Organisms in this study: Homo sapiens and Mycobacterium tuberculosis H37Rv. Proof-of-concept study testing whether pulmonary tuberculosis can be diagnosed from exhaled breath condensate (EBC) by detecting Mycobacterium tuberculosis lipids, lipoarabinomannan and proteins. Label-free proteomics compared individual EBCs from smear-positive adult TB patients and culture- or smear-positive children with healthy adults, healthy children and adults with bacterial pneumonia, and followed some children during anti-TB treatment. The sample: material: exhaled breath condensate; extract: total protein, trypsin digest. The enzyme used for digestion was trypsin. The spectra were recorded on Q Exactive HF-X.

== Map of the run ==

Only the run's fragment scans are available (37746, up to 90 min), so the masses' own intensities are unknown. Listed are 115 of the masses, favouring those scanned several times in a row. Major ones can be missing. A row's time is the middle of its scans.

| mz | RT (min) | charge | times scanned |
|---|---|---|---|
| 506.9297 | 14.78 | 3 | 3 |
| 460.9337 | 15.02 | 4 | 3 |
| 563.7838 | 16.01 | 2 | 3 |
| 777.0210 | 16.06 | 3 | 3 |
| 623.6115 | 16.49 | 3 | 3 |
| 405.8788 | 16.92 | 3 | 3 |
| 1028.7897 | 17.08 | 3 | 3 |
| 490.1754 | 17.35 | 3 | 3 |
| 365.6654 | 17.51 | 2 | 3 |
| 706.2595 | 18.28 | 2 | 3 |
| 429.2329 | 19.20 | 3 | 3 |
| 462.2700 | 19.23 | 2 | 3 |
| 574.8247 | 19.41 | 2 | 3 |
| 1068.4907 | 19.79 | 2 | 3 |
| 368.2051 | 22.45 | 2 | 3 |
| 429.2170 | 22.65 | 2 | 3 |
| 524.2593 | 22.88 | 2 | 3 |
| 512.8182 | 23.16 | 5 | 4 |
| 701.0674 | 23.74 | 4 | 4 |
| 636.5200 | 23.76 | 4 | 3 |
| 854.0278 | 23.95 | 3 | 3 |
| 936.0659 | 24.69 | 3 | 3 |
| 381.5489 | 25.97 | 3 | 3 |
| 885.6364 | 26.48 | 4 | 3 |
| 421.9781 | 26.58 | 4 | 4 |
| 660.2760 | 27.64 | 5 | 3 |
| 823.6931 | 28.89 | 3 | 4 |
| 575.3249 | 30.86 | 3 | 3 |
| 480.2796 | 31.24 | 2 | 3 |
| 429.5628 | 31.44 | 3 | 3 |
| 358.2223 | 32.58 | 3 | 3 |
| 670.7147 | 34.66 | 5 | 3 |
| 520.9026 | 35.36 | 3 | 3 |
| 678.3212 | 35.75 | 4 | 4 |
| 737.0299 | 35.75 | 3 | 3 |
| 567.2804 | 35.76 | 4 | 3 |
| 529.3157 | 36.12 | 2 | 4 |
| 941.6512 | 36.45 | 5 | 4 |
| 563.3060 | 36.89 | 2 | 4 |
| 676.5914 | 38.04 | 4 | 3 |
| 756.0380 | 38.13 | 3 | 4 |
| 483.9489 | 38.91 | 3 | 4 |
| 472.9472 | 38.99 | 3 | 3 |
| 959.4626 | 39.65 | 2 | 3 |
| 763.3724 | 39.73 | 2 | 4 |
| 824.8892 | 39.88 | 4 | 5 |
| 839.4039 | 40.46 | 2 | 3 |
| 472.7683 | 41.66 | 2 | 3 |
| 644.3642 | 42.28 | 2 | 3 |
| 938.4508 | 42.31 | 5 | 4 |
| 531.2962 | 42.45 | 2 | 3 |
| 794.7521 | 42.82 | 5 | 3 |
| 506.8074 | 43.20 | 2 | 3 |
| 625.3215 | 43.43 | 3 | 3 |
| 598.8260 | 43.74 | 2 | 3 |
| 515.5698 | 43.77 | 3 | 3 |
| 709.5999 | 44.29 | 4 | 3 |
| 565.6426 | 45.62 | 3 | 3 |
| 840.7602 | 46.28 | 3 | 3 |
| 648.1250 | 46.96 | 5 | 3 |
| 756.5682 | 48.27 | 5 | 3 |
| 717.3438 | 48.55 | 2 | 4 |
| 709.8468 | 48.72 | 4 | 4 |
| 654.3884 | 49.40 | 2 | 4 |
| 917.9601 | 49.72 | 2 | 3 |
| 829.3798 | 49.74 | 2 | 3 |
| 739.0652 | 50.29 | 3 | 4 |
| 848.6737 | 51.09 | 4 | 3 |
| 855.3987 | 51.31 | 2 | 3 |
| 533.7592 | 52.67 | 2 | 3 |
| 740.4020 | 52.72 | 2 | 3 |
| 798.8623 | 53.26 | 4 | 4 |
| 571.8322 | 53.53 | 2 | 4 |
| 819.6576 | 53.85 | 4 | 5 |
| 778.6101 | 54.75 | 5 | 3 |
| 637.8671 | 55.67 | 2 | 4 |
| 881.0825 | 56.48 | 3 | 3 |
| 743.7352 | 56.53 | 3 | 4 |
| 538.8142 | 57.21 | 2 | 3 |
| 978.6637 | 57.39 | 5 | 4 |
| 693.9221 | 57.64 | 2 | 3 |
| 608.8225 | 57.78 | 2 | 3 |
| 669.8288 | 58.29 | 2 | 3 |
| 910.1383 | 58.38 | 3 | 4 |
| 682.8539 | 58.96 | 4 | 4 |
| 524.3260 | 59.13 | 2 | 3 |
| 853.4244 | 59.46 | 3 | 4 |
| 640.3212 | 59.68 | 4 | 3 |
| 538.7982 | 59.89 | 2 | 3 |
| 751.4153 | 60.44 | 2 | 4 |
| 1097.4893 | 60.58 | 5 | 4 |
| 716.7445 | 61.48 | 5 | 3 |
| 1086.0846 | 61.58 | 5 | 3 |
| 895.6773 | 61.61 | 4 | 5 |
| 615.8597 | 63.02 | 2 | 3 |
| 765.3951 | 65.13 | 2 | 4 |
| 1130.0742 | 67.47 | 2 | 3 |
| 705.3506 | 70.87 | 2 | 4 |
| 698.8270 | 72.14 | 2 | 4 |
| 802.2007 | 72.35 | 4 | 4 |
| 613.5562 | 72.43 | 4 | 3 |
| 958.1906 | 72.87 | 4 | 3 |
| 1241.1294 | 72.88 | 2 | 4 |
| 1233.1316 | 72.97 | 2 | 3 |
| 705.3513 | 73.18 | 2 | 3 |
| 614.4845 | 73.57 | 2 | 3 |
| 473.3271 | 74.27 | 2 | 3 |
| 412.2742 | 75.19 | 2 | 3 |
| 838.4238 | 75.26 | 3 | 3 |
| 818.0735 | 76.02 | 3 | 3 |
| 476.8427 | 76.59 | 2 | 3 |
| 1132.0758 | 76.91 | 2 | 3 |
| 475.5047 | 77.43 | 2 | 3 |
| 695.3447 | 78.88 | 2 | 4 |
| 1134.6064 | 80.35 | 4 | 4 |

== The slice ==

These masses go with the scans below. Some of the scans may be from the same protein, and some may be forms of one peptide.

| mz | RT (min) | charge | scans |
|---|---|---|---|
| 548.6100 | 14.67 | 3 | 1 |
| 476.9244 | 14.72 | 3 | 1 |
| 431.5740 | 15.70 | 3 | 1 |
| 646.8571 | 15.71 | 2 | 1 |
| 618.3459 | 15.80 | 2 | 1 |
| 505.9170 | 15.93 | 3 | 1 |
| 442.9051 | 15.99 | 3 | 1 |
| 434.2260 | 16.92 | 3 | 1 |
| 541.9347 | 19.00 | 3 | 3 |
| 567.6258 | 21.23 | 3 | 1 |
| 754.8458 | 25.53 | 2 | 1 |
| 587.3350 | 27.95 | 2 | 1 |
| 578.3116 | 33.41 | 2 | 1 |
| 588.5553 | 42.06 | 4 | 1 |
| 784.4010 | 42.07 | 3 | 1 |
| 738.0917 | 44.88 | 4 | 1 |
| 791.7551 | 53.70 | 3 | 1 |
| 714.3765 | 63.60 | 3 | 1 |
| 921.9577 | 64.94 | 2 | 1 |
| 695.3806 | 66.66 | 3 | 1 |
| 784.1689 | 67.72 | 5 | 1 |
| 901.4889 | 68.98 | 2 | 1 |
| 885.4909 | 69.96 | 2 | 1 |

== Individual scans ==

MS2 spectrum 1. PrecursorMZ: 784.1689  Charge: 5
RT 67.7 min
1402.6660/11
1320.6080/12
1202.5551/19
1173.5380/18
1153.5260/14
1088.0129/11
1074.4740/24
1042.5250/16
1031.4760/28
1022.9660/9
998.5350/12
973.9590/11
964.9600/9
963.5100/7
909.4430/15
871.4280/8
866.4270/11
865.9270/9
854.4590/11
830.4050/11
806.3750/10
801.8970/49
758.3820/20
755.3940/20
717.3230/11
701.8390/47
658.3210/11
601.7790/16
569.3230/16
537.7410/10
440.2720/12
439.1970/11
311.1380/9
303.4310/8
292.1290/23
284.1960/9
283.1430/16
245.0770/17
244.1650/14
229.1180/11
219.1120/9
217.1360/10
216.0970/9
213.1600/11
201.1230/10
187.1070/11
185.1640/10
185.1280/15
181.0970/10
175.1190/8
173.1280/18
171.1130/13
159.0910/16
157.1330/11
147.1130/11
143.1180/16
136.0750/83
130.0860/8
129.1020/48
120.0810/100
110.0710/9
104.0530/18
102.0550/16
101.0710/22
Best match: VKDMENLEDVFYQMIDESQSLSLC(+57.02)GMVWEHRK, 0.99
Source protein: Complement factor B (CFB, P00751)
Fragment annotation: {"imm Q": 101.07, "imm E": 102.06, "imm M": 104.05, "imm H": 110.07, "imm F": 120.08, "y1-H2O": 129.10, "y1-NH3": 130.09, "imm Y": 136.08, "y1": 147.11, "imm W": 159.09, "internal SL-CO": 173.13, "internal SL": 201.12, "internal SQ": 216.10, "internal ID": 229.12, "internal ED": 245.08, "internal FY-CO": 283.14, "internal YQ": 292.13, "internal FY": 311.14, "internal FYQ": 439.20, "y3": 440.27, "b9^2+": 537.74, "y9^2+": 601.78, "y10^2+": 658.32, "y11^2+": 701.84, "b6": 717.32, "y5": 755.39, "y12^2+": 758.38, "y13^2+": 801.90, "b13^2+": 806.38, "b7": 830.41, "y6": 854.46, "y14^2+": 865.93, "y14^2+ isotope": 866.43, "y15^2+": 909.44, "y16-H2O^2+": 964.96, "y16^2+": 973.96, "y17-NH3^2+": 1022.97, "y17^2+": 1031.48, "y8": 1042.53, "b9": 1074.47, "y18^2+": 1088.01, "y19^2+": 1153.53, "b10": 1173.54, "y9": 1202.56, "b11": 1320.61, "y11": 1402.67}

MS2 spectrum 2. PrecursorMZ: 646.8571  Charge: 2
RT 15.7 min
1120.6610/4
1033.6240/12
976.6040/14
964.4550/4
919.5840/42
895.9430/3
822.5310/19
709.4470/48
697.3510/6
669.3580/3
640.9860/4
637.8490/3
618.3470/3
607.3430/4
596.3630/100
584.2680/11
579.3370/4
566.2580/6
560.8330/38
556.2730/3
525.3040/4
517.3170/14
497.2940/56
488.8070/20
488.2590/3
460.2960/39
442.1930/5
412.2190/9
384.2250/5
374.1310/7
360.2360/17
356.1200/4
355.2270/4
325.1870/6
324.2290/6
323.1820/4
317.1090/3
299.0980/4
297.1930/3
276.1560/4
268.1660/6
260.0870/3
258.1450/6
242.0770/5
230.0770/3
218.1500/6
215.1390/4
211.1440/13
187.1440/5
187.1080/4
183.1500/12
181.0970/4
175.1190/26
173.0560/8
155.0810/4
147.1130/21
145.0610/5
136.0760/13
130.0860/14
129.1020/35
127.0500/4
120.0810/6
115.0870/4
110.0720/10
Best match: GDSGGPLIVHK(+57.02)R, 0.90
Source protein: Complement factor B (CFB, P00751)
Fragment annotation: {"imm H": 110.07, "a2": 145.06, "internal GP": 155.08, "b2": 173.06, "y1": 175.12, "internal PL-CO": 183.15, "internal PL": 211.14, "b3-H2O": 242.08, "b3": 260.09, "internal GPL": 268.17, "b4-H2O": 299.10, "b4": 317.11, "internal HK(+57.02)": 323.18, "internal PLI": 324.23, "internal GGPL": 325.19, "b5-H2O": 356.12, "y2": 360.24, "b5": 374.13, "y7^2+": 460.30, "y8^2+": 488.81, "y3": 497.29, "y9^2+": 517.32, "a7": 556.27, "y10^2+": 560.83, "b7-H2O": 566.26, "y4-NH3": 579.34, "b7": 584.27, "y4": 596.36, "y11^2+": 618.35, "precursor-H2O^2+": 637.85, "a8": 669.36, "b8": 697.35, "y5": 709.45, "y6": 822.53, "y7": 919.58, "y8": 976.60, "y9": 1033.62, "y10": 1120.66}

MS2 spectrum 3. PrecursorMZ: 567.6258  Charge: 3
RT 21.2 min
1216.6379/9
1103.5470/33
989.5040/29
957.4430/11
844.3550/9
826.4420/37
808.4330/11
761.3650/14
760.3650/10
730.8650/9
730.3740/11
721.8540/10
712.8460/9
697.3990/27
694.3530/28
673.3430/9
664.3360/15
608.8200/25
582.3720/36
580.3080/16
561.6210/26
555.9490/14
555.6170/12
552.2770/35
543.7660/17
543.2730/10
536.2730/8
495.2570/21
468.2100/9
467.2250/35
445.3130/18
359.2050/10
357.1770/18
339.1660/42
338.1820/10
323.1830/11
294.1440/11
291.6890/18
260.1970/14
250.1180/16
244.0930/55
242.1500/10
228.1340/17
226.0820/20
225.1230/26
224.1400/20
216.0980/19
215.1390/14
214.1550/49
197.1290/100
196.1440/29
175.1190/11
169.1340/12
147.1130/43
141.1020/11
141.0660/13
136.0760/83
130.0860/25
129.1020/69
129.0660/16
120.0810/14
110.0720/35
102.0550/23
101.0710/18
Best match: QLNEINYEDHK(+57.02)LK, 0.90
Source protein: Complement factor B (CFB, P00751)
Fragment annotation: {"a1": 101.07, "imm E": 102.06, "imm H": 110.07, "y1-H2O": 129.10, "y1-NH3": 130.09, "imm Y": 136.08, "y1": 147.11, "a2": 214.16, "internal NE-CO": 216.10, "b2-H2O": 224.14, "b2-NH3": 225.12, "internal NE-H2O": 226.08, "internal LN": 228.13, "b2": 242.15, "internal NE": 244.09, "y2": 260.20, "y4^2+": 291.69, "internal HK(+57.02)": 323.18, "b3-H2O": 338.18, "b3-NH3": 339.17, "internal LNE": 357.18, "y3": 445.31, "b4-H2O": 467.23, "b4-NH3": 468.21, "y7^2+": 495.26, "y8-H2O^2+": 543.27, "y8-NH3^2+": 543.77, "y8^2+": 552.28, "precursor-H2O^3+": 561.62, "b5-H2O": 580.31, "y4": 582.37, "y9^2+": 608.82, "y10-H2O^2+": 664.34, "y10^2+": 673.34, "b6-H2O": 694.35, "y5": 697.40, "y11-NH3^2+": 721.85, "y6-H2O": 808.43, "y6": 826.44, "y7": 989.50, "y8": 1103.55, "y9": 1216.64}

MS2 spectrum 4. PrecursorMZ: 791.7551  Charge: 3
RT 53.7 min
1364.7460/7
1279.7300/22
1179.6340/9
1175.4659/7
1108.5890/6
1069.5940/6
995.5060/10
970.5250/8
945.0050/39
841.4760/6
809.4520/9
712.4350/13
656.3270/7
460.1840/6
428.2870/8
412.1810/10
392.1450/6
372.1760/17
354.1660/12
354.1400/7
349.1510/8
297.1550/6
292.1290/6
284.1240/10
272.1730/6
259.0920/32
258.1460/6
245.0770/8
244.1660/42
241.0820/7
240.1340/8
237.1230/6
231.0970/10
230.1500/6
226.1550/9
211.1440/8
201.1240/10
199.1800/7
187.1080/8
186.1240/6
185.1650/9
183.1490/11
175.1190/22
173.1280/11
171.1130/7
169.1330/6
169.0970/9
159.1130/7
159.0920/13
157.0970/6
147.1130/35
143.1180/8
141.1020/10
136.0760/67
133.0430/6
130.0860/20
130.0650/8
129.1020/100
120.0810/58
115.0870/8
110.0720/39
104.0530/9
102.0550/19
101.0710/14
Best match: EELLPAQDIK(+57.02)ALFVSEEEKK, 0.40
Source protein: Complement factor B (CFB, P00751), if the peptide is right
Fragment annotation: {"imm Q": 101.07, "a1": 102.06, "imm F": 120.08, "y1-H2O": 129.10, "y1-NH3": 130.09, "y1": 147.11, "a2": 231.10, "b2-H2O": 241.08, "y4-H2O^2+": 258.15, "b2": 259.09, "internal PAQ": 297.16, "b3-H2O": 354.17, "b3": 372.18, "internal PAQD": 412.18, "y16^2+": 945.01, "y8": 995.51, "y9": 1108.59, "y10": 1179.63, "y11": 1364.75}

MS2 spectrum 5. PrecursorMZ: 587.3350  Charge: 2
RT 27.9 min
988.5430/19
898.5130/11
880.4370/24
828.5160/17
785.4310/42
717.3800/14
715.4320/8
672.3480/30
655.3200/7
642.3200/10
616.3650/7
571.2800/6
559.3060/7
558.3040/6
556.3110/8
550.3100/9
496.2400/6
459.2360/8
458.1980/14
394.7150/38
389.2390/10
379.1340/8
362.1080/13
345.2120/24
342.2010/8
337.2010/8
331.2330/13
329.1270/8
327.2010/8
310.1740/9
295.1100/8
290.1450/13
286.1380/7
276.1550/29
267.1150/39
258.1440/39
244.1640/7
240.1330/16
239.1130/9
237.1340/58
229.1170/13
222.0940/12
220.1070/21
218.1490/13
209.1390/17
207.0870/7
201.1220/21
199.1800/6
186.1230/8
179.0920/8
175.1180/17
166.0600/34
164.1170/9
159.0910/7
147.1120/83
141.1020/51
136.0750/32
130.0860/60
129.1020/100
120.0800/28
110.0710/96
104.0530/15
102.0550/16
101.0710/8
Best match: K(+57.02)C(+57.02)LVNLIEK, 0.85
Source protein: Complement factor B (CFB, P00751)
Fragment annotation: {"imm E": 102.06, "y1-H2O": 129.10, "y1-NH3": 130.09, "y1": 147.11, "y2-H2O": 258.14, "y2": 276.16, "internal LVN": 327.20, "b2-NH3": 329.13, "y3": 389.24, "b3": 459.24, "b4": 558.30, "y5": 616.37, "b5-NH3": 655.32, "b5": 672.35, "y6": 715.43, "b6": 785.43, "y7": 828.52, "b7": 898.51, "y8": 988.54}

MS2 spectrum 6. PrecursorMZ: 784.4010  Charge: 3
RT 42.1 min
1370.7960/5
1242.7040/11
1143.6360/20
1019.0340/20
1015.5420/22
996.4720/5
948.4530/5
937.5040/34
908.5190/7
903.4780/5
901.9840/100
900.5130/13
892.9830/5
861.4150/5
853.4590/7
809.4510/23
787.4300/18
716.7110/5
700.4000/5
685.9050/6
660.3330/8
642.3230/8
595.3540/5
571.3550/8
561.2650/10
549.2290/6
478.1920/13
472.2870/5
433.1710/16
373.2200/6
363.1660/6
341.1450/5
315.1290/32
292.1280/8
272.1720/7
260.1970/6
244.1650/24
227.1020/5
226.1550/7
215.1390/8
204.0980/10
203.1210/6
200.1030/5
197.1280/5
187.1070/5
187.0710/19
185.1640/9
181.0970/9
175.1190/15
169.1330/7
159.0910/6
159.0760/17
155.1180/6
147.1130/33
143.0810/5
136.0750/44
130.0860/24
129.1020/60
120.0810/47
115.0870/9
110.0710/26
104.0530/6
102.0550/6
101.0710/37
Best match: DAQYAPGYDKVKDISEVVTPR, 0.99
Source protein: Complement factor B (CFB, P00751)
Fragment annotation: {"imm Q": 101.07, "imm E": 102.06, "imm Y": 136.08, "a2": 159.08, "y1": 175.12, "b2": 187.07, "internal AQ": 200.10, "y2": 272.17, "internal QY": 292.13, "b3": 315.13, "internal AQY": 363.17, "y3": 373.22, "internal PGYD": 433.17, "y4": 472.29, "b4": 478.19, "b5": 549.23, "internal PGYDK": 561.27, "y5": 571.36, "internal PGYDKV": 660.33, "y12^2+": 685.91, "y6": 700.40, "y7": 787.43, "y15^2+": 853.46, "y16-H2O^2+": 892.98, "y8": 900.51, "y16^2+": 901.98, "y17^2+": 937.50, "y9": 1015.54, "y18^2+": 1019.03, "y10": 1143.64, "y11": 1242.70, "y12": 1370.80}

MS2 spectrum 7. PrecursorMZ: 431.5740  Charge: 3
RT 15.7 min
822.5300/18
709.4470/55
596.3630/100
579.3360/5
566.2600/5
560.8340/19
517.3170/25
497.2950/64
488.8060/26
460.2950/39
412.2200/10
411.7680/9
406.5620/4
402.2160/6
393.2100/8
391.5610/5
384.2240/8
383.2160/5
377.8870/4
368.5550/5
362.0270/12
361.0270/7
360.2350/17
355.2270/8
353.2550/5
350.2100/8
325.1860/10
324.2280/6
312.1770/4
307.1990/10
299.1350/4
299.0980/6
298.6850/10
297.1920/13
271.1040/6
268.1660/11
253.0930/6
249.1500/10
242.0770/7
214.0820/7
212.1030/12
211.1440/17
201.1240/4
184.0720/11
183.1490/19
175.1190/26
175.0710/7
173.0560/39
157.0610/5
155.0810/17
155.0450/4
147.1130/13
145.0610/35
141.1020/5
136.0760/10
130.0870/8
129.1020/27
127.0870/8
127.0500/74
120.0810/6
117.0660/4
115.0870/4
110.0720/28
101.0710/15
Same neutral mass as scan 2, in a different charge state and at about the same time. Recurring here: that scan's y3, y4, y5, y6, y7^2+, y8^2+, y9^2+ and y10^2+.
Best match: GDSGGPLIVHK(+57.02)R, 0.90
Source protein: Complement factor B (CFB, P00751)
Fragment annotation: {"imm H": 110.07, "internal GP-CO": 127.09, "a2": 145.06, "b2-H2O": 155.05, "internal GP": 155.08, "b2": 173.06, "y1": 175.12, "internal PL-CO": 183.15, "internal PL": 211.14, "internal GGP": 212.10, "b3-H2O": 242.08, "y3^2+": 249.15, "internal GPL": 268.17, "y4^2+": 298.69, "b4-H2O": 299.10, "internal SGGP": 299.14, "internal PLI": 324.23, "internal GGPL": 325.19, "y5^2+": 355.23, "y2": 360.24, "y6^2+": 411.77, "y7^2+": 460.30, "y8^2+": 488.81, "y3": 497.30, "y9^2+": 517.32, "y10^2+": 560.83, "b7-H2O": 566.26, "y4-NH3": 579.34, "y4": 596.36, "y5": 709.45, "y6": 822.53}

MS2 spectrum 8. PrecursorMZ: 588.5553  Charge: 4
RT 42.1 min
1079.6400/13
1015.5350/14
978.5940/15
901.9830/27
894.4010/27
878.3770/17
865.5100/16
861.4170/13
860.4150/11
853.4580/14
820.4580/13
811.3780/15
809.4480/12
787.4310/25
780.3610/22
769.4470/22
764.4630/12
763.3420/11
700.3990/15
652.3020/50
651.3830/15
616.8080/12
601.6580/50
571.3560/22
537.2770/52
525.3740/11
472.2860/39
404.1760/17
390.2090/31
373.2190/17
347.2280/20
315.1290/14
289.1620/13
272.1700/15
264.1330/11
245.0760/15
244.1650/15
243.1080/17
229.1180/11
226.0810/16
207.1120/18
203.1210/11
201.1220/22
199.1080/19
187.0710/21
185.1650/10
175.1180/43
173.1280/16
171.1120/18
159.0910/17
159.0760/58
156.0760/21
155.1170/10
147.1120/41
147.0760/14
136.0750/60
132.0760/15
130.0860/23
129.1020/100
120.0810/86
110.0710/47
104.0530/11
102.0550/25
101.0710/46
Same neutral mass as scan 6, in a different charge state and at about the same time. Recurring here: scan 6's y3, y4, y5, y6, y7, y9, y15^2+ and y16^2+.
Best match: DAQYAPGYDKVKDISEVVTPR, 0.99
Source protein: Complement factor B (CFB, P00751)
Fragment annotation: {"imm Q": 101.07, "imm E": 102.06, "imm Y": 136.08, "a2": 159.08, "y1": 175.12, "b2": 187.07, "y2": 272.17, "b3": 315.13, "y3": 373.22, "y4": 472.29, "y5": 571.36, "y16^3+": 601.66, "y6": 700.40, "y7": 787.43, "y15^2+": 853.46, "y16^2+": 901.98, "y9": 1015.54}

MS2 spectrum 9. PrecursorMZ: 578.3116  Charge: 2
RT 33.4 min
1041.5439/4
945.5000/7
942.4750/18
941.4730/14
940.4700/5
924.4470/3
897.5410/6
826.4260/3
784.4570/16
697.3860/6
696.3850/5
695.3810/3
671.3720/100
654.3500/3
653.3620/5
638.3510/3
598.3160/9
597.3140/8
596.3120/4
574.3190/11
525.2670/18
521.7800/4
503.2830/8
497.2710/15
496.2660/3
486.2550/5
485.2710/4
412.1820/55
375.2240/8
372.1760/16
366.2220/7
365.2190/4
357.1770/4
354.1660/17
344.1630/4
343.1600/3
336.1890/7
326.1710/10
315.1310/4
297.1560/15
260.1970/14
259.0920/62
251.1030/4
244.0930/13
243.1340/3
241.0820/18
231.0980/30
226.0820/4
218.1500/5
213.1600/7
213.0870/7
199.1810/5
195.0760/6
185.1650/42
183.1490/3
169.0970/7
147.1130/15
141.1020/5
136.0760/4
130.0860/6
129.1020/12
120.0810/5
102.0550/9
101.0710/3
Best match: EELLPAQDIK, 0.90
Source protein: Complement factor B (CFB, P00751)
Fragment annotation: {"imm Q": 101.07, "a1": 102.06, "y1-H2O": 129.10, "y1-NH3": 130.09, "internal PA-CO": 141.10, "y1": 147.11, "internal PA": 169.10, "a2": 231.10, "b2-H2O": 241.08, "internal EL": 243.13, "internal QD": 244.09, "b2": 259.09, "y2": 260.20, "internal PAQ": 297.16, "internal AQD": 315.13, "y6^2+": 336.19, "b3-H2O": 354.17, "internal QDI": 357.18, "b3": 372.18, "y3": 375.22, "internal PAQD": 412.18, "y4-H2O": 485.27, "y4-NH3": 486.26, "y4": 503.28, "internal PAQDI": 525.27, "y5": 574.32, "y6-NH3": 654.35, "y6": 671.37, "y7": 784.46, "y8": 897.54}

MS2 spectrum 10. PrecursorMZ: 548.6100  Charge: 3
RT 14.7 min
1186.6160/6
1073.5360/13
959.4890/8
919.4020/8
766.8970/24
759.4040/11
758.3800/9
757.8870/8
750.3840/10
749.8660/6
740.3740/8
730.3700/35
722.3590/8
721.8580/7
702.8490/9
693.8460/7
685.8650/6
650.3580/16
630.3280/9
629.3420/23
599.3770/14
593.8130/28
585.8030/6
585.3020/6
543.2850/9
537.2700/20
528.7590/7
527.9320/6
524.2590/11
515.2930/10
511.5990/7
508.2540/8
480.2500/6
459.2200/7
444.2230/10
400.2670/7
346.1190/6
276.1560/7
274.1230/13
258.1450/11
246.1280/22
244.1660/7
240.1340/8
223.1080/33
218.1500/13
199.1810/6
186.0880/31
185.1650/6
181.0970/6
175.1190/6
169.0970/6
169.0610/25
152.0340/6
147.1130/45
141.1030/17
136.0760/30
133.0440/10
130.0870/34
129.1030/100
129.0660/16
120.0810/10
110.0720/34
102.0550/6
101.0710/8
Best match: KGTDYHK(+57.02)QPWQAK, 0.20; K(+57.02)GTDYHKQPWQAK, 0.10; KGTD(+57.02)YHKQPWQAK, 0.05
The fragments leave the site open.
Source protein: Complement factor B (CFB, P00751), if the peptide is right
Fragment annotation, taking the likeliest candidate: {"imm Q": 101.07, "imm H": 110.07, "y1-H2O": 129.10, "y1-NH3": 130.09, "imm Y": 136.08, "y1": 147.11, "b2-NH3": 169.10, "y2": 218.15, "b7^2+": 444.22, "b8^2+": 508.25, "y5": 629.34, "y6-NH3": 740.37, "y12-NH3^2+": 749.87}

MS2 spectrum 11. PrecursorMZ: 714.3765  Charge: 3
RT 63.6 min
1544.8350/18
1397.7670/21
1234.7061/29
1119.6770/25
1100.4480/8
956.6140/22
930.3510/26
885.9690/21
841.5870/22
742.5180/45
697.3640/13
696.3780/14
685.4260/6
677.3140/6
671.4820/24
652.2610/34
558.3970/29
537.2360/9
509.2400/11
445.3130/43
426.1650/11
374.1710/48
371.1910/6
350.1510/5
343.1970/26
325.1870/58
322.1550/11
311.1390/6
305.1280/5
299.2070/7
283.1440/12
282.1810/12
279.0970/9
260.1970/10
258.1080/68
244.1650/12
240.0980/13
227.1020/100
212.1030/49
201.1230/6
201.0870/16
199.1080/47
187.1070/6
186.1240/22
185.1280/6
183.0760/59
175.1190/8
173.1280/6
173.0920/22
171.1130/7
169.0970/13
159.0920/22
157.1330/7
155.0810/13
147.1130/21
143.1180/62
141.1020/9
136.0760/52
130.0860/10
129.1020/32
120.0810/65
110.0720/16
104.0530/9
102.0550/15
Best match: EAGIPEFYDYDVALIK(+57.02)LK, 0.90
Source protein: Complement factor B (CFB, P00751)
Fragment annotation: {"a1": 102.06, "imm F": 120.08, "y1-H2O": 129.10, "y1-NH3": 130.09, "imm Y": 136.08, "internal GI-CO": 143.12, "y1": 147.11, "internal AL-CO": 157.13, "internal GI": 171.11, "a2": 173.09, "b2-H2O": 183.08, "internal AL": 185.13, "internal PE-CO": 199.11, "b2": 201.09, "internal PE": 227.10, "b3-H2O": 240.10, "b3": 258.11, "y2": 260.20, "internal YD": 279.10, "internal FY-CO": 283.14, "internal IK(+57.02)": 299.21, "internal FY": 311.14, "a4": 343.20, "b4": 371.19, "internal PEF": 374.17, "internal FYD": 426.17, "y3": 445.31, "internal PEFY": 537.24, "y4": 558.40, "internal PEFYD": 652.26, "y5": 671.48, "y6": 742.52, "y7": 841.59, "y14^2+": 885.97, "y8": 956.61, "y9": 1119.68, "y10": 1234.71, "y11": 1397.77, "y12": 1544.84}

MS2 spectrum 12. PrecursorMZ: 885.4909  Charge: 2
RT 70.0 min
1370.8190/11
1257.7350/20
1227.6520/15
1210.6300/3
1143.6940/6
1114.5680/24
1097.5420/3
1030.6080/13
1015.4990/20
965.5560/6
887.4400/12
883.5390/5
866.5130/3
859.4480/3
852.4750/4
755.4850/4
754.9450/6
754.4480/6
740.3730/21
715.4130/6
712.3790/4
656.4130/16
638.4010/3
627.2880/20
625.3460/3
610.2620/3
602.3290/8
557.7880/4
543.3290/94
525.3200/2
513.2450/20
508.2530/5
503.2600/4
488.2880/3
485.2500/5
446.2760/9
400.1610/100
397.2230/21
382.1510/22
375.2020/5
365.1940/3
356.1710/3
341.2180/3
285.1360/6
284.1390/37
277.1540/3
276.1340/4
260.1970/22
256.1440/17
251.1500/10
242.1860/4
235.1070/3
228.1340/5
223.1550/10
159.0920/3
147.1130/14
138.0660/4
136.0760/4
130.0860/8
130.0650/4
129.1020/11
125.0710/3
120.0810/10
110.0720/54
Best match: DFHINLFQVLPWLK, 0.99
Source protein: Complement factor B (CFB, P00751)
Fragment annotation: {"imm H": 110.07, "imm F": 120.08, "y1-H2O": 129.10, "y1-NH3": 130.09, "y1": 147.11, "imm W": 159.09, "internal HI-CO": 223.16, "internal IN": 228.13, "a2": 235.11, "y2-H2O": 242.19, "internal HI": 251.15, "internal PW-CO": 256.14, "y2": 260.20, "internal FQ": 276.13, "internal PW": 284.14, "internal FH": 285.14, "internal INL": 341.22, "internal HIN": 365.19, "internal NLF": 375.20, "b3-H2O": 382.15, "internal LPW": 397.22, "b3": 400.16, "y3": 446.28, "a4": 485.25, "internal INLF": 488.29, "internal NLFQ": 503.26, "b8^2+": 508.25, "b4": 513.25, "y4-H2O": 525.32, "y4": 543.33, "b9^2+": 557.79, "b5-NH3": 610.26, "b5": 627.29, "y5": 656.41, "a6": 712.38, "b6": 740.37, "y12^2+": 754.45, "y12^2+ isotope": 754.95, "y6": 755.49, "a7": 859.45, "y7-NH3": 866.51, "y7": 883.54, "b7": 887.44, "b8": 1015.50, "y8": 1030.61, "b9-NH3": 1097.54, "b9": 1114.57, "y9": 1143.69, "b10-NH3": 1210.63, "b10": 1227.65, "y10": 1257.74, "y11": 1370.82}

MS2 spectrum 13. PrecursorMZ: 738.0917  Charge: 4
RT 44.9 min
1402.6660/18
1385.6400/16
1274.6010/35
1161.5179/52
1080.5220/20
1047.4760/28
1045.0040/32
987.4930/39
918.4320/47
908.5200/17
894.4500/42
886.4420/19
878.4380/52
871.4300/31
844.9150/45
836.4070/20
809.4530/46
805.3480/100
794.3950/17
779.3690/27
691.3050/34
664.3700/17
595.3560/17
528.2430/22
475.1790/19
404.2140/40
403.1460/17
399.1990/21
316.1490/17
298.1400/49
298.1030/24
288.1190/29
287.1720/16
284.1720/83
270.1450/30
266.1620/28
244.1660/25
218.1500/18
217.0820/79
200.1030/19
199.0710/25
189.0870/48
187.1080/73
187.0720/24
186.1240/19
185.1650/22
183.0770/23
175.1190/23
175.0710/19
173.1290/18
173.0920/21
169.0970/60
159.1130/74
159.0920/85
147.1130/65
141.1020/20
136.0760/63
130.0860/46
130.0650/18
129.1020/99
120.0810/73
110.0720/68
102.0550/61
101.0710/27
Best match: VSEADSSNADWVTK(+57.02)QLNEINYEDHK, 0.90
Source protein: Complement factor B (CFB, P00751)
Fragment annotation: {"imm Q": 101.07, "imm E": 102.06, "imm H": 110.07, "y1-H2O": 129.10, "y1-NH3": 130.09, "imm Y": 136.08, "y1": 147.11, "imm W": 159.09, "a2": 159.11, "b2-H2O": 169.10, "internal SS": 175.07, "internal AD": 187.07, "b2": 187.11, "internal SE-CO": 189.09, "internal SE-H2O": 199.07, "y3^2+": 200.10, "internal SE": 217.08, "y2-H2O": 266.16, "y2": 284.17, "internal TK(+57.02)": 287.17, "internal SEA": 288.12, "b3-H2O": 298.14, "b3": 316.15, "y3": 399.20, "internal SEAD": 403.15, "y4": 528.24, "y5": 691.31, "y12^2+": 794.40, "y6": 805.35, "y13-NH3^2+": 836.41, "y13^2+": 844.92, "y14^2+": 894.45, "y7": 918.43, "y15^2+": 987.49, "y16^2+": 1045.00, "y8": 1047.48, "y17^2+": 1080.52, "y9": 1161.52, "y10": 1274.60, "y11-NH3": 1385.64, "y11": 1402.67}

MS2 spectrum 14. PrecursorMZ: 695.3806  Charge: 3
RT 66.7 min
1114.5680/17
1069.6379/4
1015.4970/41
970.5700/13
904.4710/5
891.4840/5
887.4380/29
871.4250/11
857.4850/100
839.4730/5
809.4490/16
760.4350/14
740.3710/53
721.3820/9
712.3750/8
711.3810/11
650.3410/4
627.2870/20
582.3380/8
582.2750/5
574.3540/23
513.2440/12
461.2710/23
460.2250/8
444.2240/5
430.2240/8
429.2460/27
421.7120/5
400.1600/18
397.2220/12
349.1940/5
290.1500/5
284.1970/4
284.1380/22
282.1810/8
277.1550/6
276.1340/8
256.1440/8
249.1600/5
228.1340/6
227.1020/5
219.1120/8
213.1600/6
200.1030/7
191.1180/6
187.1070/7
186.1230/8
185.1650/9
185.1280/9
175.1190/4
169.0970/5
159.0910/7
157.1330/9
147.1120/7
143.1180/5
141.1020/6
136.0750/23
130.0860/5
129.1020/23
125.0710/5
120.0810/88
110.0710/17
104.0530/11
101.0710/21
Against scan 12, the neutral mass is about 314.15 Da heavier. Recurring here: that scan's b3, b4, b5, b6, b7, b8, b9 and y1. Shifted by that mass: that scan's y2 to 574.35 (y4 here), y3 to 760.44 (y5 here), y4 to 857.49 (y6 here), y5 to 970.57 (y7 here), y6 to 1069.64 (y8 here).
Best match: DFHINLFQVLPWLK(+57.02)EK, 0.70
Source protein: Complement factor B (CFB, P00751), if the peptide is right
Fragment annotation: {"imm Q": 101.07, "imm H": 110.07, "imm F": 120.08, "y1-H2O": 129.10, "y1-NH3": 130.09, "y1": 147.11, "imm W": 159.09, "internal VL-CO": 185.17, "internal VL": 213.16, "internal IN": 228.13, "internal PW-CO": 256.14, "internal FQ": 276.13, "internal PW": 284.14, "internal LPW": 397.22, "b3": 400.16, "y6^2+": 429.25, "b7^2+": 444.22, "y3": 461.27, "b4": 513.24, "y4": 574.35, "internal PWLK(+57.02)": 582.34, "b5": 627.29, "internal PWLK(+57.02)E": 711.38, "a6": 712.38, "b6": 740.37, "y5": 760.44, "y6-H2O": 839.47, "y6": 857.49, "b7": 887.44, "y7": 970.57, "b8": 1015.50, "y8": 1069.64, "b9": 1114.57}

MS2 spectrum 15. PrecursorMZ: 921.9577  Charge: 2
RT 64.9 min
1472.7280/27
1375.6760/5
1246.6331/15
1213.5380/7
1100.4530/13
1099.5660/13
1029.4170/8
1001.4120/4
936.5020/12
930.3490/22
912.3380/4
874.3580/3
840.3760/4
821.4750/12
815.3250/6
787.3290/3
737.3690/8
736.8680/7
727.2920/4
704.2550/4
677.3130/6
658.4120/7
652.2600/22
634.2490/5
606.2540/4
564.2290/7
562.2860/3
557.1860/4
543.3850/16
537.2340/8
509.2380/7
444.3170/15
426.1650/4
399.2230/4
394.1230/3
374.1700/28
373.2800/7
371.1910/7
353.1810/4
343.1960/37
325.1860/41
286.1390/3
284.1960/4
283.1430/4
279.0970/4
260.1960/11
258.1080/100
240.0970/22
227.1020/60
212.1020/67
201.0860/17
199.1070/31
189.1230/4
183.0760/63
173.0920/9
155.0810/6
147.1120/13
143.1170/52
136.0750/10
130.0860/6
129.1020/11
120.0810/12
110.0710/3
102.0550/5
Compared with scan 11, the neutral mass is about 298.21 Da lighter. Shared peaks include that scan's b2, b3, b4, y1 and y2. Shifted by that mass: scan 11's y5 to 373.28 (y3 here), y6 to 444.32 (y4 here), y7 to 543.39 (y5 here), y8 to 658.41 (y6 here), y9 to 821.48 (y7 here).
Best match: EAGIPEFYDYDVALIK, 0.99
Source protein: Complement factor B (CFB, P00751)
Fragment annotation: {"a1": 102.06, "imm F": 120.08, "y1-H2O": 129.10, "y1-NH3": 130.09, "imm Y": 136.08, "y1": 147.11, "a2": 173.09, "b2-H2O": 183.08, "internal PE-CO": 199.11, "b2": 201.09, "internal PE": 227.10, "b3-H2O": 240.10, "b3": 258.11, "y2": 260.20, "internal YD": 279.10, "internal VAL": 284.20, "internal DVA": 286.14, "a4": 343.20, "b4-H2O": 353.18, "b4": 371.19, "y3": 373.28, "internal PEF": 374.17, "internal DYD": 394.12, "internal DVAL": 399.22, "internal FYD": 426.17, "y4": 444.32, "internal PEFY": 537.23, "y5": 543.39, "internal YDYD": 557.19, "internal PEFYD": 652.26, "y6": 658.41, "y12^2+": 736.87, "y12^2+ isotope": 737.37, "internal PEFYDY": 815.33, "y7": 821.48, "y8": 936.50, "y9": 1099.57, "y10": 1246.63, "y11": 1375.68, "y12": 1472.73}

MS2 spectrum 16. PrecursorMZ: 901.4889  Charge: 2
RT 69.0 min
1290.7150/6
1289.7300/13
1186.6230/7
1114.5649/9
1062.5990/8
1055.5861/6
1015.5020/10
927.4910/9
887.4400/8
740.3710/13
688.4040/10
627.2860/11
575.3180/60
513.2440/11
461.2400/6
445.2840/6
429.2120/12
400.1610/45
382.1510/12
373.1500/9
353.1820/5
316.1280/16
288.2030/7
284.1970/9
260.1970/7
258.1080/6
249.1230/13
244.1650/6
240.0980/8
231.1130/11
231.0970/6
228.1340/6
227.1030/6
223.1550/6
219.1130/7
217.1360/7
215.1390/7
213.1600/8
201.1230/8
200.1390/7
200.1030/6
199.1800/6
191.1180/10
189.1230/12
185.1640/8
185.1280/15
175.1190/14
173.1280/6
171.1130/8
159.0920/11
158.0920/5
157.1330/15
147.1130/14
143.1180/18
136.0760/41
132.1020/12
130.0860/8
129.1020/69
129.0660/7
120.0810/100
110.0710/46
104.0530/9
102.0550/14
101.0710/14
Against scan 12, the neutral mass is about 32.00 Da heavier. The peaks in common include scan 12's b4, b5, b6, b7, b8, b9, y1 and y2. Shifted by that mass: that scan's y4 to 575.32, y5 to 688.40, y8 to 1062.60, y10 to 1289.73.
Best match: DFHINLFQVLPW(+31.99)LK, 0.90
Source protein: Complement factor B (CFB, P00751)
Fragment annotation: {"imm Q": 101.07, "imm H": 110.07, "imm F": 120.08, "y1-H2O": 129.10, "y1-NH3": 130.09, "y1": 147.11, "imm W": 159.09, "internal VL-CO": 185.16, "internal IN-CO": 200.14, "internal VL": 213.16, "internal IN": 228.13, "y2": 260.20, "internal PW(+31.99)": 316.13, "b3-H2O": 382.15, "b3": 400.16, "internal LPW(+31.99)": 429.21, "y3-NH3": 461.24, "b4": 513.24, "y4": 575.32, "b5": 627.29, "y5": 688.40, "b6": 740.37, "b7": 887.44, "b8": 1015.50, "y8": 1062.60, "b9": 1114.56, "y10": 1289.73}

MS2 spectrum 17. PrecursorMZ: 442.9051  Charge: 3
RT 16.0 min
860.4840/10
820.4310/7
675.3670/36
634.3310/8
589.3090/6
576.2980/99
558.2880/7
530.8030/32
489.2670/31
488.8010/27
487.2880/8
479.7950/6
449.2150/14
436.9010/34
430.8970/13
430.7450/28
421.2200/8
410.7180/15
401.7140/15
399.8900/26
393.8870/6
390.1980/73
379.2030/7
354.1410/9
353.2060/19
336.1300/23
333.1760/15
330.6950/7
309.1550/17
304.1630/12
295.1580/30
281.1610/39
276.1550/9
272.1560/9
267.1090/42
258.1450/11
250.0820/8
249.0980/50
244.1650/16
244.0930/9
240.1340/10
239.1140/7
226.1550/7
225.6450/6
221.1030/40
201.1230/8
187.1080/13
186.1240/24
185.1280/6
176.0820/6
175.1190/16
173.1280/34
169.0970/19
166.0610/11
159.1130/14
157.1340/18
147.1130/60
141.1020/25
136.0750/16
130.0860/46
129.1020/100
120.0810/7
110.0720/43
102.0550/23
Best match: EHSIK(+57.02)VSVGGEK, 0.90
Source protein: Complement factor B (CFB, P00751)
Fragment annotation: {"a1": 102.06, "imm H": 110.07, "y1-H2O": 129.10, "y1-NH3": 130.09, "y1": 147.11, "internal VS-CO": 159.11, "internal VS-H2O": 169.10, "internal SI-CO": 173.13, "internal VS": 187.11, "internal SI": 201.12, "a2": 239.11, "internal GGE": 244.09, "b2-H2O": 249.10, "y2-H2O": 258.15, "b2": 267.11, "y2": 276.16, "y3": 333.18, "b3-H2O": 336.13, "b3": 354.14, "y4": 390.20, "y11^3+": 399.89, "b7-H2O^2+": 410.72, "y8^2+": 430.75, "precursor-H2O^3+": 436.90, "b4-H2O": 449.22, "y9^2+": 487.29, "y5": 489.27, "y10^2+": 530.80, "y6-H2O": 558.29, "y6": 576.30, "b5-H2O": 634.33, "y7": 675.37, "b7-H2O": 820.43, "y8": 860.48}

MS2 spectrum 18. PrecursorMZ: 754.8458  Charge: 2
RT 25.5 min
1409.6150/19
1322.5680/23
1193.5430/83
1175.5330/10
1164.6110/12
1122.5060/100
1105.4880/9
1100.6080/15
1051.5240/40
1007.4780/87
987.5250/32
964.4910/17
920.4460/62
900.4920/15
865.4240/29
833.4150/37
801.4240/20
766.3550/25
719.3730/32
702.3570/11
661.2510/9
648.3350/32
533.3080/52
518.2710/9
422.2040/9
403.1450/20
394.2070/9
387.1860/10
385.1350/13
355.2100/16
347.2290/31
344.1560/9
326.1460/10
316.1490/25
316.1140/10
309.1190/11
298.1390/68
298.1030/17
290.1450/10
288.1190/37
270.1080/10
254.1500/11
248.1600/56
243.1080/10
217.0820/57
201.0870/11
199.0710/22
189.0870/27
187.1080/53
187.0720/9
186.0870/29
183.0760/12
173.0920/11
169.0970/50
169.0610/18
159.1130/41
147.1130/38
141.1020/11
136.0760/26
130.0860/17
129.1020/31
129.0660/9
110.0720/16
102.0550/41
Relative to scan 13, this peptide measures about 1440.66 Da lighter. The peaks in common include that scan's b2, b3 and y1.
Best match: VSEADSSNADWVTK, 0.99
Source protein: Complement factor B (CFB, P00751)
Fragment annotation: {"imm E": 102.06, "y1-H2O": 129.10, "y1-NH3": 130.09, "y1": 147.11, "a2": 159.11, "b2-H2O": 169.10, "internal EA-CO": 173.09, "internal EA-H2O": 183.08, "internal AD": 187.07, "b2": 187.11, "internal SE-CO": 189.09, "internal SE-H2O": 199.07, "internal EA": 201.09, "internal SE": 217.08, "y2": 248.16, "internal SEA-H2O": 270.11, "internal SEA": 288.12, "internal EAD-H2O": 298.10, "b3-H2O": 298.14, "internal EAD": 316.11, "b3": 316.15, "y3": 347.23, "b4": 387.19, "internal SEAD": 403.15, "y4": 533.31, "y5": 648.34, "y6": 719.37, "y7": 833.42, "y8": 920.45, "y9": 1007.48, "y10-NH3": 1105.49, "y10": 1122.51, "y11-H2O": 1175.53, "y11": 1193.54, "y13": 1409.62}
Probable second peptide in the scan: GQGTLSVVTM(+15.99)YHAK/2 at m/z 754.38, with b2 186.09, b3 243.11, b4 344.16, y3 355.21, y4 518.27, y6 766.36, y7 865.42, y8 964.49, y9 1051.52, y10 1164.61

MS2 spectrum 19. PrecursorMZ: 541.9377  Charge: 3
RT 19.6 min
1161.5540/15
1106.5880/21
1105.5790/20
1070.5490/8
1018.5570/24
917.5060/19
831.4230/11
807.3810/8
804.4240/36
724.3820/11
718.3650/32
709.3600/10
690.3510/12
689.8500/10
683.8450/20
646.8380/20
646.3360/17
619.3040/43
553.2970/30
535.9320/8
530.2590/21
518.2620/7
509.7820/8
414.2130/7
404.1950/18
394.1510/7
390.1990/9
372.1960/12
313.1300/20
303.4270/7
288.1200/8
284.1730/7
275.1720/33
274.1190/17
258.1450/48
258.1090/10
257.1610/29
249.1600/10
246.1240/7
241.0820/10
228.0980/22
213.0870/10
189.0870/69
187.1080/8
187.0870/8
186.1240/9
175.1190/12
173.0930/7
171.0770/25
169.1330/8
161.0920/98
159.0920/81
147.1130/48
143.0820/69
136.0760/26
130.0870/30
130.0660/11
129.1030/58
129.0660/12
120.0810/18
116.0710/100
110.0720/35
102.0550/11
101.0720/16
Best match: STGSWSTLK(+57.02)TQDQK, 0.90
Source protein: Complement factor B (CFB, P00751)
Fragment annotation: {"imm Q": 101.07, "y1-H2O": 129.10, "y1-NH3": 130.09, "y1": 147.11, "imm W": 159.09, "a2": 161.09, "b2-H2O": 171.08, "y3-NH3^2+": 187.09, "b2": 189.09, "b3-H2O": 228.10, "internal SW-CO": 246.12, "y2-H2O": 257.16, "y2-NH3": 258.15, "internal SW": 274.12, "y2": 275.17, "y3": 390.20, "y8^2+": 509.78, "y4": 518.26, "internal K(+57.02)TQD": 530.26, "precursor-H2O^3+": 535.93, "y9^2+": 553.30, "y5": 619.30, "y10^2+": 646.34, "y10^2+ isotope": 646.84, "y11^2+": 689.85, "y11^2+ isotope": 690.35, "y12-H2O^2+": 709.36, "y12^2+": 718.37, "y6": 804.42, "y7": 917.51, "y8": 1018.56, "y9": 1105.58, "y9 isotope": 1106.59}

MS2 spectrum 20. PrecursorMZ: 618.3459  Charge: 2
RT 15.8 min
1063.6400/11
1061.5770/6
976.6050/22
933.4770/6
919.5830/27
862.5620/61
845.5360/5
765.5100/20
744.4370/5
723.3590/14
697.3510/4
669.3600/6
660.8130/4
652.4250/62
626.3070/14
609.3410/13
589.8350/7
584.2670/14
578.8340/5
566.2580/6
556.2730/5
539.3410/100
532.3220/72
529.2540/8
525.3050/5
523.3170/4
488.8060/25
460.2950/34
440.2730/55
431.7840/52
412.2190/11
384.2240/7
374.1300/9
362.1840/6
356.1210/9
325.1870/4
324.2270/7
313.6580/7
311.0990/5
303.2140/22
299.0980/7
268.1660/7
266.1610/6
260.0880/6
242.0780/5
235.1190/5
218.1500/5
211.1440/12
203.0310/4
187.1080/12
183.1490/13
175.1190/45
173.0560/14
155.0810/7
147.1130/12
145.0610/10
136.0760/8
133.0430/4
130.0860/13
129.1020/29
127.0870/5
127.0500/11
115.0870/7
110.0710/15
Relative to scan 2, the neutral mass is about 57.02 Da lighter. The peaks in common include that scan's b2, b3, b5, b7, b8 and y1. Shifted by that mass: that scan's y2 to 303.21, y3 to 440.27, y4 to 539.34, y5 to 652.43, y6 to 765.51.
Best match: GDSGGPLIVHKR, 0.99
Source protein: Complement factor B (CFB, P00751)
Fragment annotation: {"imm H": 110.07, "internal GP-CO": 127.09, "a2": 145.06, "internal GP": 155.08, "b2": 173.06, "y1": 175.12, "internal PL-CO": 183.15, "internal PL": 211.14, "b3-H2O": 242.08, "b3": 260.09, "internal HK": 266.16, "internal GPL": 268.17, "b4-H2O": 299.10, "y2": 303.21, "internal PLI": 324.23, "internal GGPL": 325.19, "b5-H2O": 356.12, "b5": 374.13, "y7^2+": 431.78, "y3": 440.27, "y8^2+": 460.30, "y9^2+": 488.81, "y10-H2O^2+": 523.32, "y10^2+": 532.32, "y4": 539.34, "a7": 556.27, "b7-H2O": 566.26, "b7": 584.27, "y11^2+": 589.84, "precursor-H2O^2+": 609.34, "y5": 652.43, "a8": 669.36, "b8": 697.35, "y6": 765.51, "y7-NH3": 845.54, "y7": 862.56, "y8": 919.58, "b10": 933.48, "y9": 976.61, "b11": 1061.58, "y10": 1063.64}

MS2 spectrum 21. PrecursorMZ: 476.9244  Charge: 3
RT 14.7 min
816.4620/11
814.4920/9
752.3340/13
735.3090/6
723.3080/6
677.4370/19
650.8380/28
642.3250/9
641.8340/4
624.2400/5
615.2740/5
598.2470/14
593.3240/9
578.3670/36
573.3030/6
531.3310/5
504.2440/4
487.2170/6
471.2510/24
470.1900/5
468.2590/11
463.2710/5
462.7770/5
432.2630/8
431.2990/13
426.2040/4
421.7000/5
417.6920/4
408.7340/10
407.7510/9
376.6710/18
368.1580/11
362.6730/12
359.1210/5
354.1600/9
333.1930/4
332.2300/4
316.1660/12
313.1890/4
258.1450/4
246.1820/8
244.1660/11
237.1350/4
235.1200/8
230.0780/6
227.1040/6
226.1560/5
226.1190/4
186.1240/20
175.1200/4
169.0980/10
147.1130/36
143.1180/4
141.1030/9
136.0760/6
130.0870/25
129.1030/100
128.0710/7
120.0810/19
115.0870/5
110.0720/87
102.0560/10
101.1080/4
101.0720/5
Best match: KDNEQHVFK(+57.02)VK, 0.90
Source protein: Complement factor B (CFB, P00751)
Fragment annotation: {"imm Q": 101.07, "a1": 101.11, "imm E": 102.06, "imm H": 110.07, "imm F": 120.08, "y1-H2O": 129.10, "y1-NH3": 130.09, "y1": 147.11, "b2-H2O": 226.12, "b2-NH3": 227.10, "internal DN": 230.08, "internal HV": 237.14, "y2": 246.18, "internal FK(+57.02)": 333.19, "internal DNE": 359.12, "b6-NH3^2+": 368.16, "b6^2+": 376.67, "y6^2+": 407.75, "b7-NH3^2+": 417.69, "b7^2+": 426.20, "y3": 431.30, "internal VFK(+57.02)": 432.26, "y7-NH3^2+": 463.27, "b4-NH3": 470.19, "precursor-NH3^3+": 471.25, "b4": 487.22, "internal VFK(+57.02)V": 531.33, "y4": 578.37, "y9^2+": 593.32, "b5-NH3": 598.25, "b5": 615.27, "b10^2+": 641.83, "y10-NH3^2+": 642.33, "y10^2+": 650.84, "y5": 677.44, "b6-NH3": 735.31, "b6": 752.33, "y6": 814.49}

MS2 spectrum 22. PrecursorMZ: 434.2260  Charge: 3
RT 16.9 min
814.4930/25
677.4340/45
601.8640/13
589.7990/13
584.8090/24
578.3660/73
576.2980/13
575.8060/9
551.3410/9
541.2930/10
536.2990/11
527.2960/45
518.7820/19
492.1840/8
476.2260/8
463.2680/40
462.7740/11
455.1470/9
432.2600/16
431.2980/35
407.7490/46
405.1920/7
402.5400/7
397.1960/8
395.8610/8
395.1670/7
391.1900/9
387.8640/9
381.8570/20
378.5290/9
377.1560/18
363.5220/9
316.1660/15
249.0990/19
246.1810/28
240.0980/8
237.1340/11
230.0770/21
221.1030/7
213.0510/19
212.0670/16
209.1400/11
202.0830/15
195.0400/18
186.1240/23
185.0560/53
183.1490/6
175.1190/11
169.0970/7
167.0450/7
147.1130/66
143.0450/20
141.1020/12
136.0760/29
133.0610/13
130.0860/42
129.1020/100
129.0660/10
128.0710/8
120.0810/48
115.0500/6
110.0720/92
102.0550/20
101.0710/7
Compared with scan 21, the neutral mass is about 128.10 Da lighter. Recurring here: that scan's y1, y2, y3, y4, y5, y6 and y6^2+.
Best match: DNEQHVFK(+57.02)VK, 0.90
Source protein: Complement factor B (CFB, P00751)
Fragment annotation: {"imm Q": 101.07, "imm E": 102.06, "imm H": 110.07, "imm F": 120.08, "y1-H2O": 129.10, "y1-NH3": 130.09, "y1": 147.11, "a2": 202.08, "internal HV-CO": 209.14, "b2-H2O": 212.07, "b2-NH3": 213.05, "b2": 230.08, "internal HV": 237.13, "y2": 246.18, "internal EQH-H2O": 377.16, "internal EQH": 395.17, "y6^2+": 407.75, "y3": 431.30, "internal VFK(+57.02)": 432.26, "y7-NH3^2+": 463.27, "y8-H2O^2+": 527.30, "y8^2+": 536.30, "y4": 578.37, "y9-NH3^2+": 584.81, "y5": 677.43, "y6": 814.49}

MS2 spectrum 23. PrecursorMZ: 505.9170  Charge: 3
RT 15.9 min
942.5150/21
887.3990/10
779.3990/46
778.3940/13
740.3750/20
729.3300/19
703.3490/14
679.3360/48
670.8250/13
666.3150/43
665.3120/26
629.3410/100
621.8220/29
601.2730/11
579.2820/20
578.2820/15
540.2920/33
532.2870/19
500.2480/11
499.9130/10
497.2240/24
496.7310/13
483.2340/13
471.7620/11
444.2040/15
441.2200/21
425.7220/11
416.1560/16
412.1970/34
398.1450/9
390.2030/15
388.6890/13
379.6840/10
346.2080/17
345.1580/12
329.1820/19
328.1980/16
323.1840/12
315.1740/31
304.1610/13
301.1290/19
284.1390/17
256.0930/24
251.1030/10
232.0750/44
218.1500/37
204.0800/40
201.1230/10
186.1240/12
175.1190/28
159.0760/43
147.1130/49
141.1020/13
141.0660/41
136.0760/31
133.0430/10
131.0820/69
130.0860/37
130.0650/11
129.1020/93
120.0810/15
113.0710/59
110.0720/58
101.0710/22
Best match: GTDYHK(+57.02)QPWQAK, 0.75
Source protein: Complement factor B (CFB, P00751), if the peptide is right
Fragment annotation: {"imm Q": 101.07, "imm H": 110.07, "y1-H2O": 129.10, "y1-NH3": 130.09, "a2": 131.08, "imm Y": 136.08, "b2-H2O": 141.07, "y1": 147.11, "b2": 159.08, "y2-NH3": 201.12, "y2": 218.15, "b3-H2O": 256.09, "internal PW": 284.14, "internal YH": 301.13, "y5^2+": 315.17, "internal HK(+57.02)": 323.18, "y3-H2O": 328.20, "y3-NH3": 329.18, "y3": 346.21, "internal QPW": 412.20, "internal DYH": 416.16, "b7^2+": 444.20, "y7^2+": 471.76, "internal PWQA": 483.23, "precursor-H2O^3+": 499.91, "precursor-H2O^3+ isotope": 500.25, "y4": 532.29, "y8^2+": 540.29, "internal DYHK(+57.02)": 601.27, "y9^2+": 621.82, "y5": 629.34, "y10-NH3^2+": 670.83, "y10^2+": 679.34, "y6-NH3": 740.38, "b7": 887.40, "y7": 942.52}

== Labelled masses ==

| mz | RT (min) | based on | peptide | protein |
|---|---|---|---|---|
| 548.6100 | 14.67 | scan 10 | KGTDYHK(+57.02)QPWQAK (only a guess) | CFB, if the peptide is right |
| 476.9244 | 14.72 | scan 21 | KDNEQHVFK(+57.02)VK | CFB |
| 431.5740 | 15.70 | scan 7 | GDSGGPLIVHK(+57.02)R | CFB |
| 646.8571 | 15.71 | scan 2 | GDSGGPLIVHK(+57.02)R | CFB |
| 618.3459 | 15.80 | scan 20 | GDSGGPLIVHKR | CFB |
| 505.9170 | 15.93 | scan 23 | GTDYHK(+57.02)QPWQAK (uncertain) | CFB, if the peptide is right |
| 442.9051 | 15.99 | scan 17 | EHSIK(+57.02)VSVGGEK | CFB |
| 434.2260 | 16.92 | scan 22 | DNEQHVFK(+57.02)VK | CFB |
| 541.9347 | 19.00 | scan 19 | STGSWSTLK(+57.02)TQDQK | CFB |
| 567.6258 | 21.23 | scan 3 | QLNEINYEDHK(+57.02)LK | CFB |
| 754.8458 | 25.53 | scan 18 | VSEADSSNADWVTK | CFB |
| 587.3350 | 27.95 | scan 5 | K(+57.02)C(+57.02)LVNLIEK | CFB |
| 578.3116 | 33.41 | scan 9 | EELLPAQDIK | CFB |
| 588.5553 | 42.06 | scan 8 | DAQYAPGYDKVKDISEVVTPR | CFB |
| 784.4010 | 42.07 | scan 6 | DAQYAPGYDKVKDISEVVTPR | CFB |
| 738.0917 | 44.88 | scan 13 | VSEADSSNADWVTK(+57.02)QLNEINYEDHK | CFB |
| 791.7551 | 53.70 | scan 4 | EELLPAQDIK(+57.02)ALFVSEEEKK (only a guess) | CFB, if the peptide is right |
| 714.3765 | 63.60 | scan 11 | EAGIPEFYDYDVALIK(+57.02)LK | CFB |
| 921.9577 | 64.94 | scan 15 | EAGIPEFYDYDVALIK | CFB |
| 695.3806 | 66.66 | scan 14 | DFHINLFQVLPWLK(+57.02)EK (uncertain) | CFB, if the peptide is right |
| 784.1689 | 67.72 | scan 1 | VKDMENLEDVFYQMIDESQSLSLC(+57.02)GMVWEHRK | CFB |
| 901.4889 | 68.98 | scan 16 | DFHINLFQVLPW(+31.99)LK | CFB |
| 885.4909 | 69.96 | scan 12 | DFHINLFQVLPWLK | CFB |

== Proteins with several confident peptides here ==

- Scans 1, 2, 3, 5, 6, 7, 8, 9, 11, 12, 13, 15, 16, 17, 18, 19, 20, 21 and 22: 15 peptides of Complement factor B (CFB, P00751). These scans cover residues 78-91, 291-299, 324-350, 446-486, 534-545, 566-583, 620-629, 659-679, 697-708 and 740-753 of its 764 residues. Scans 4, 10, 14 and 23 may belong here too.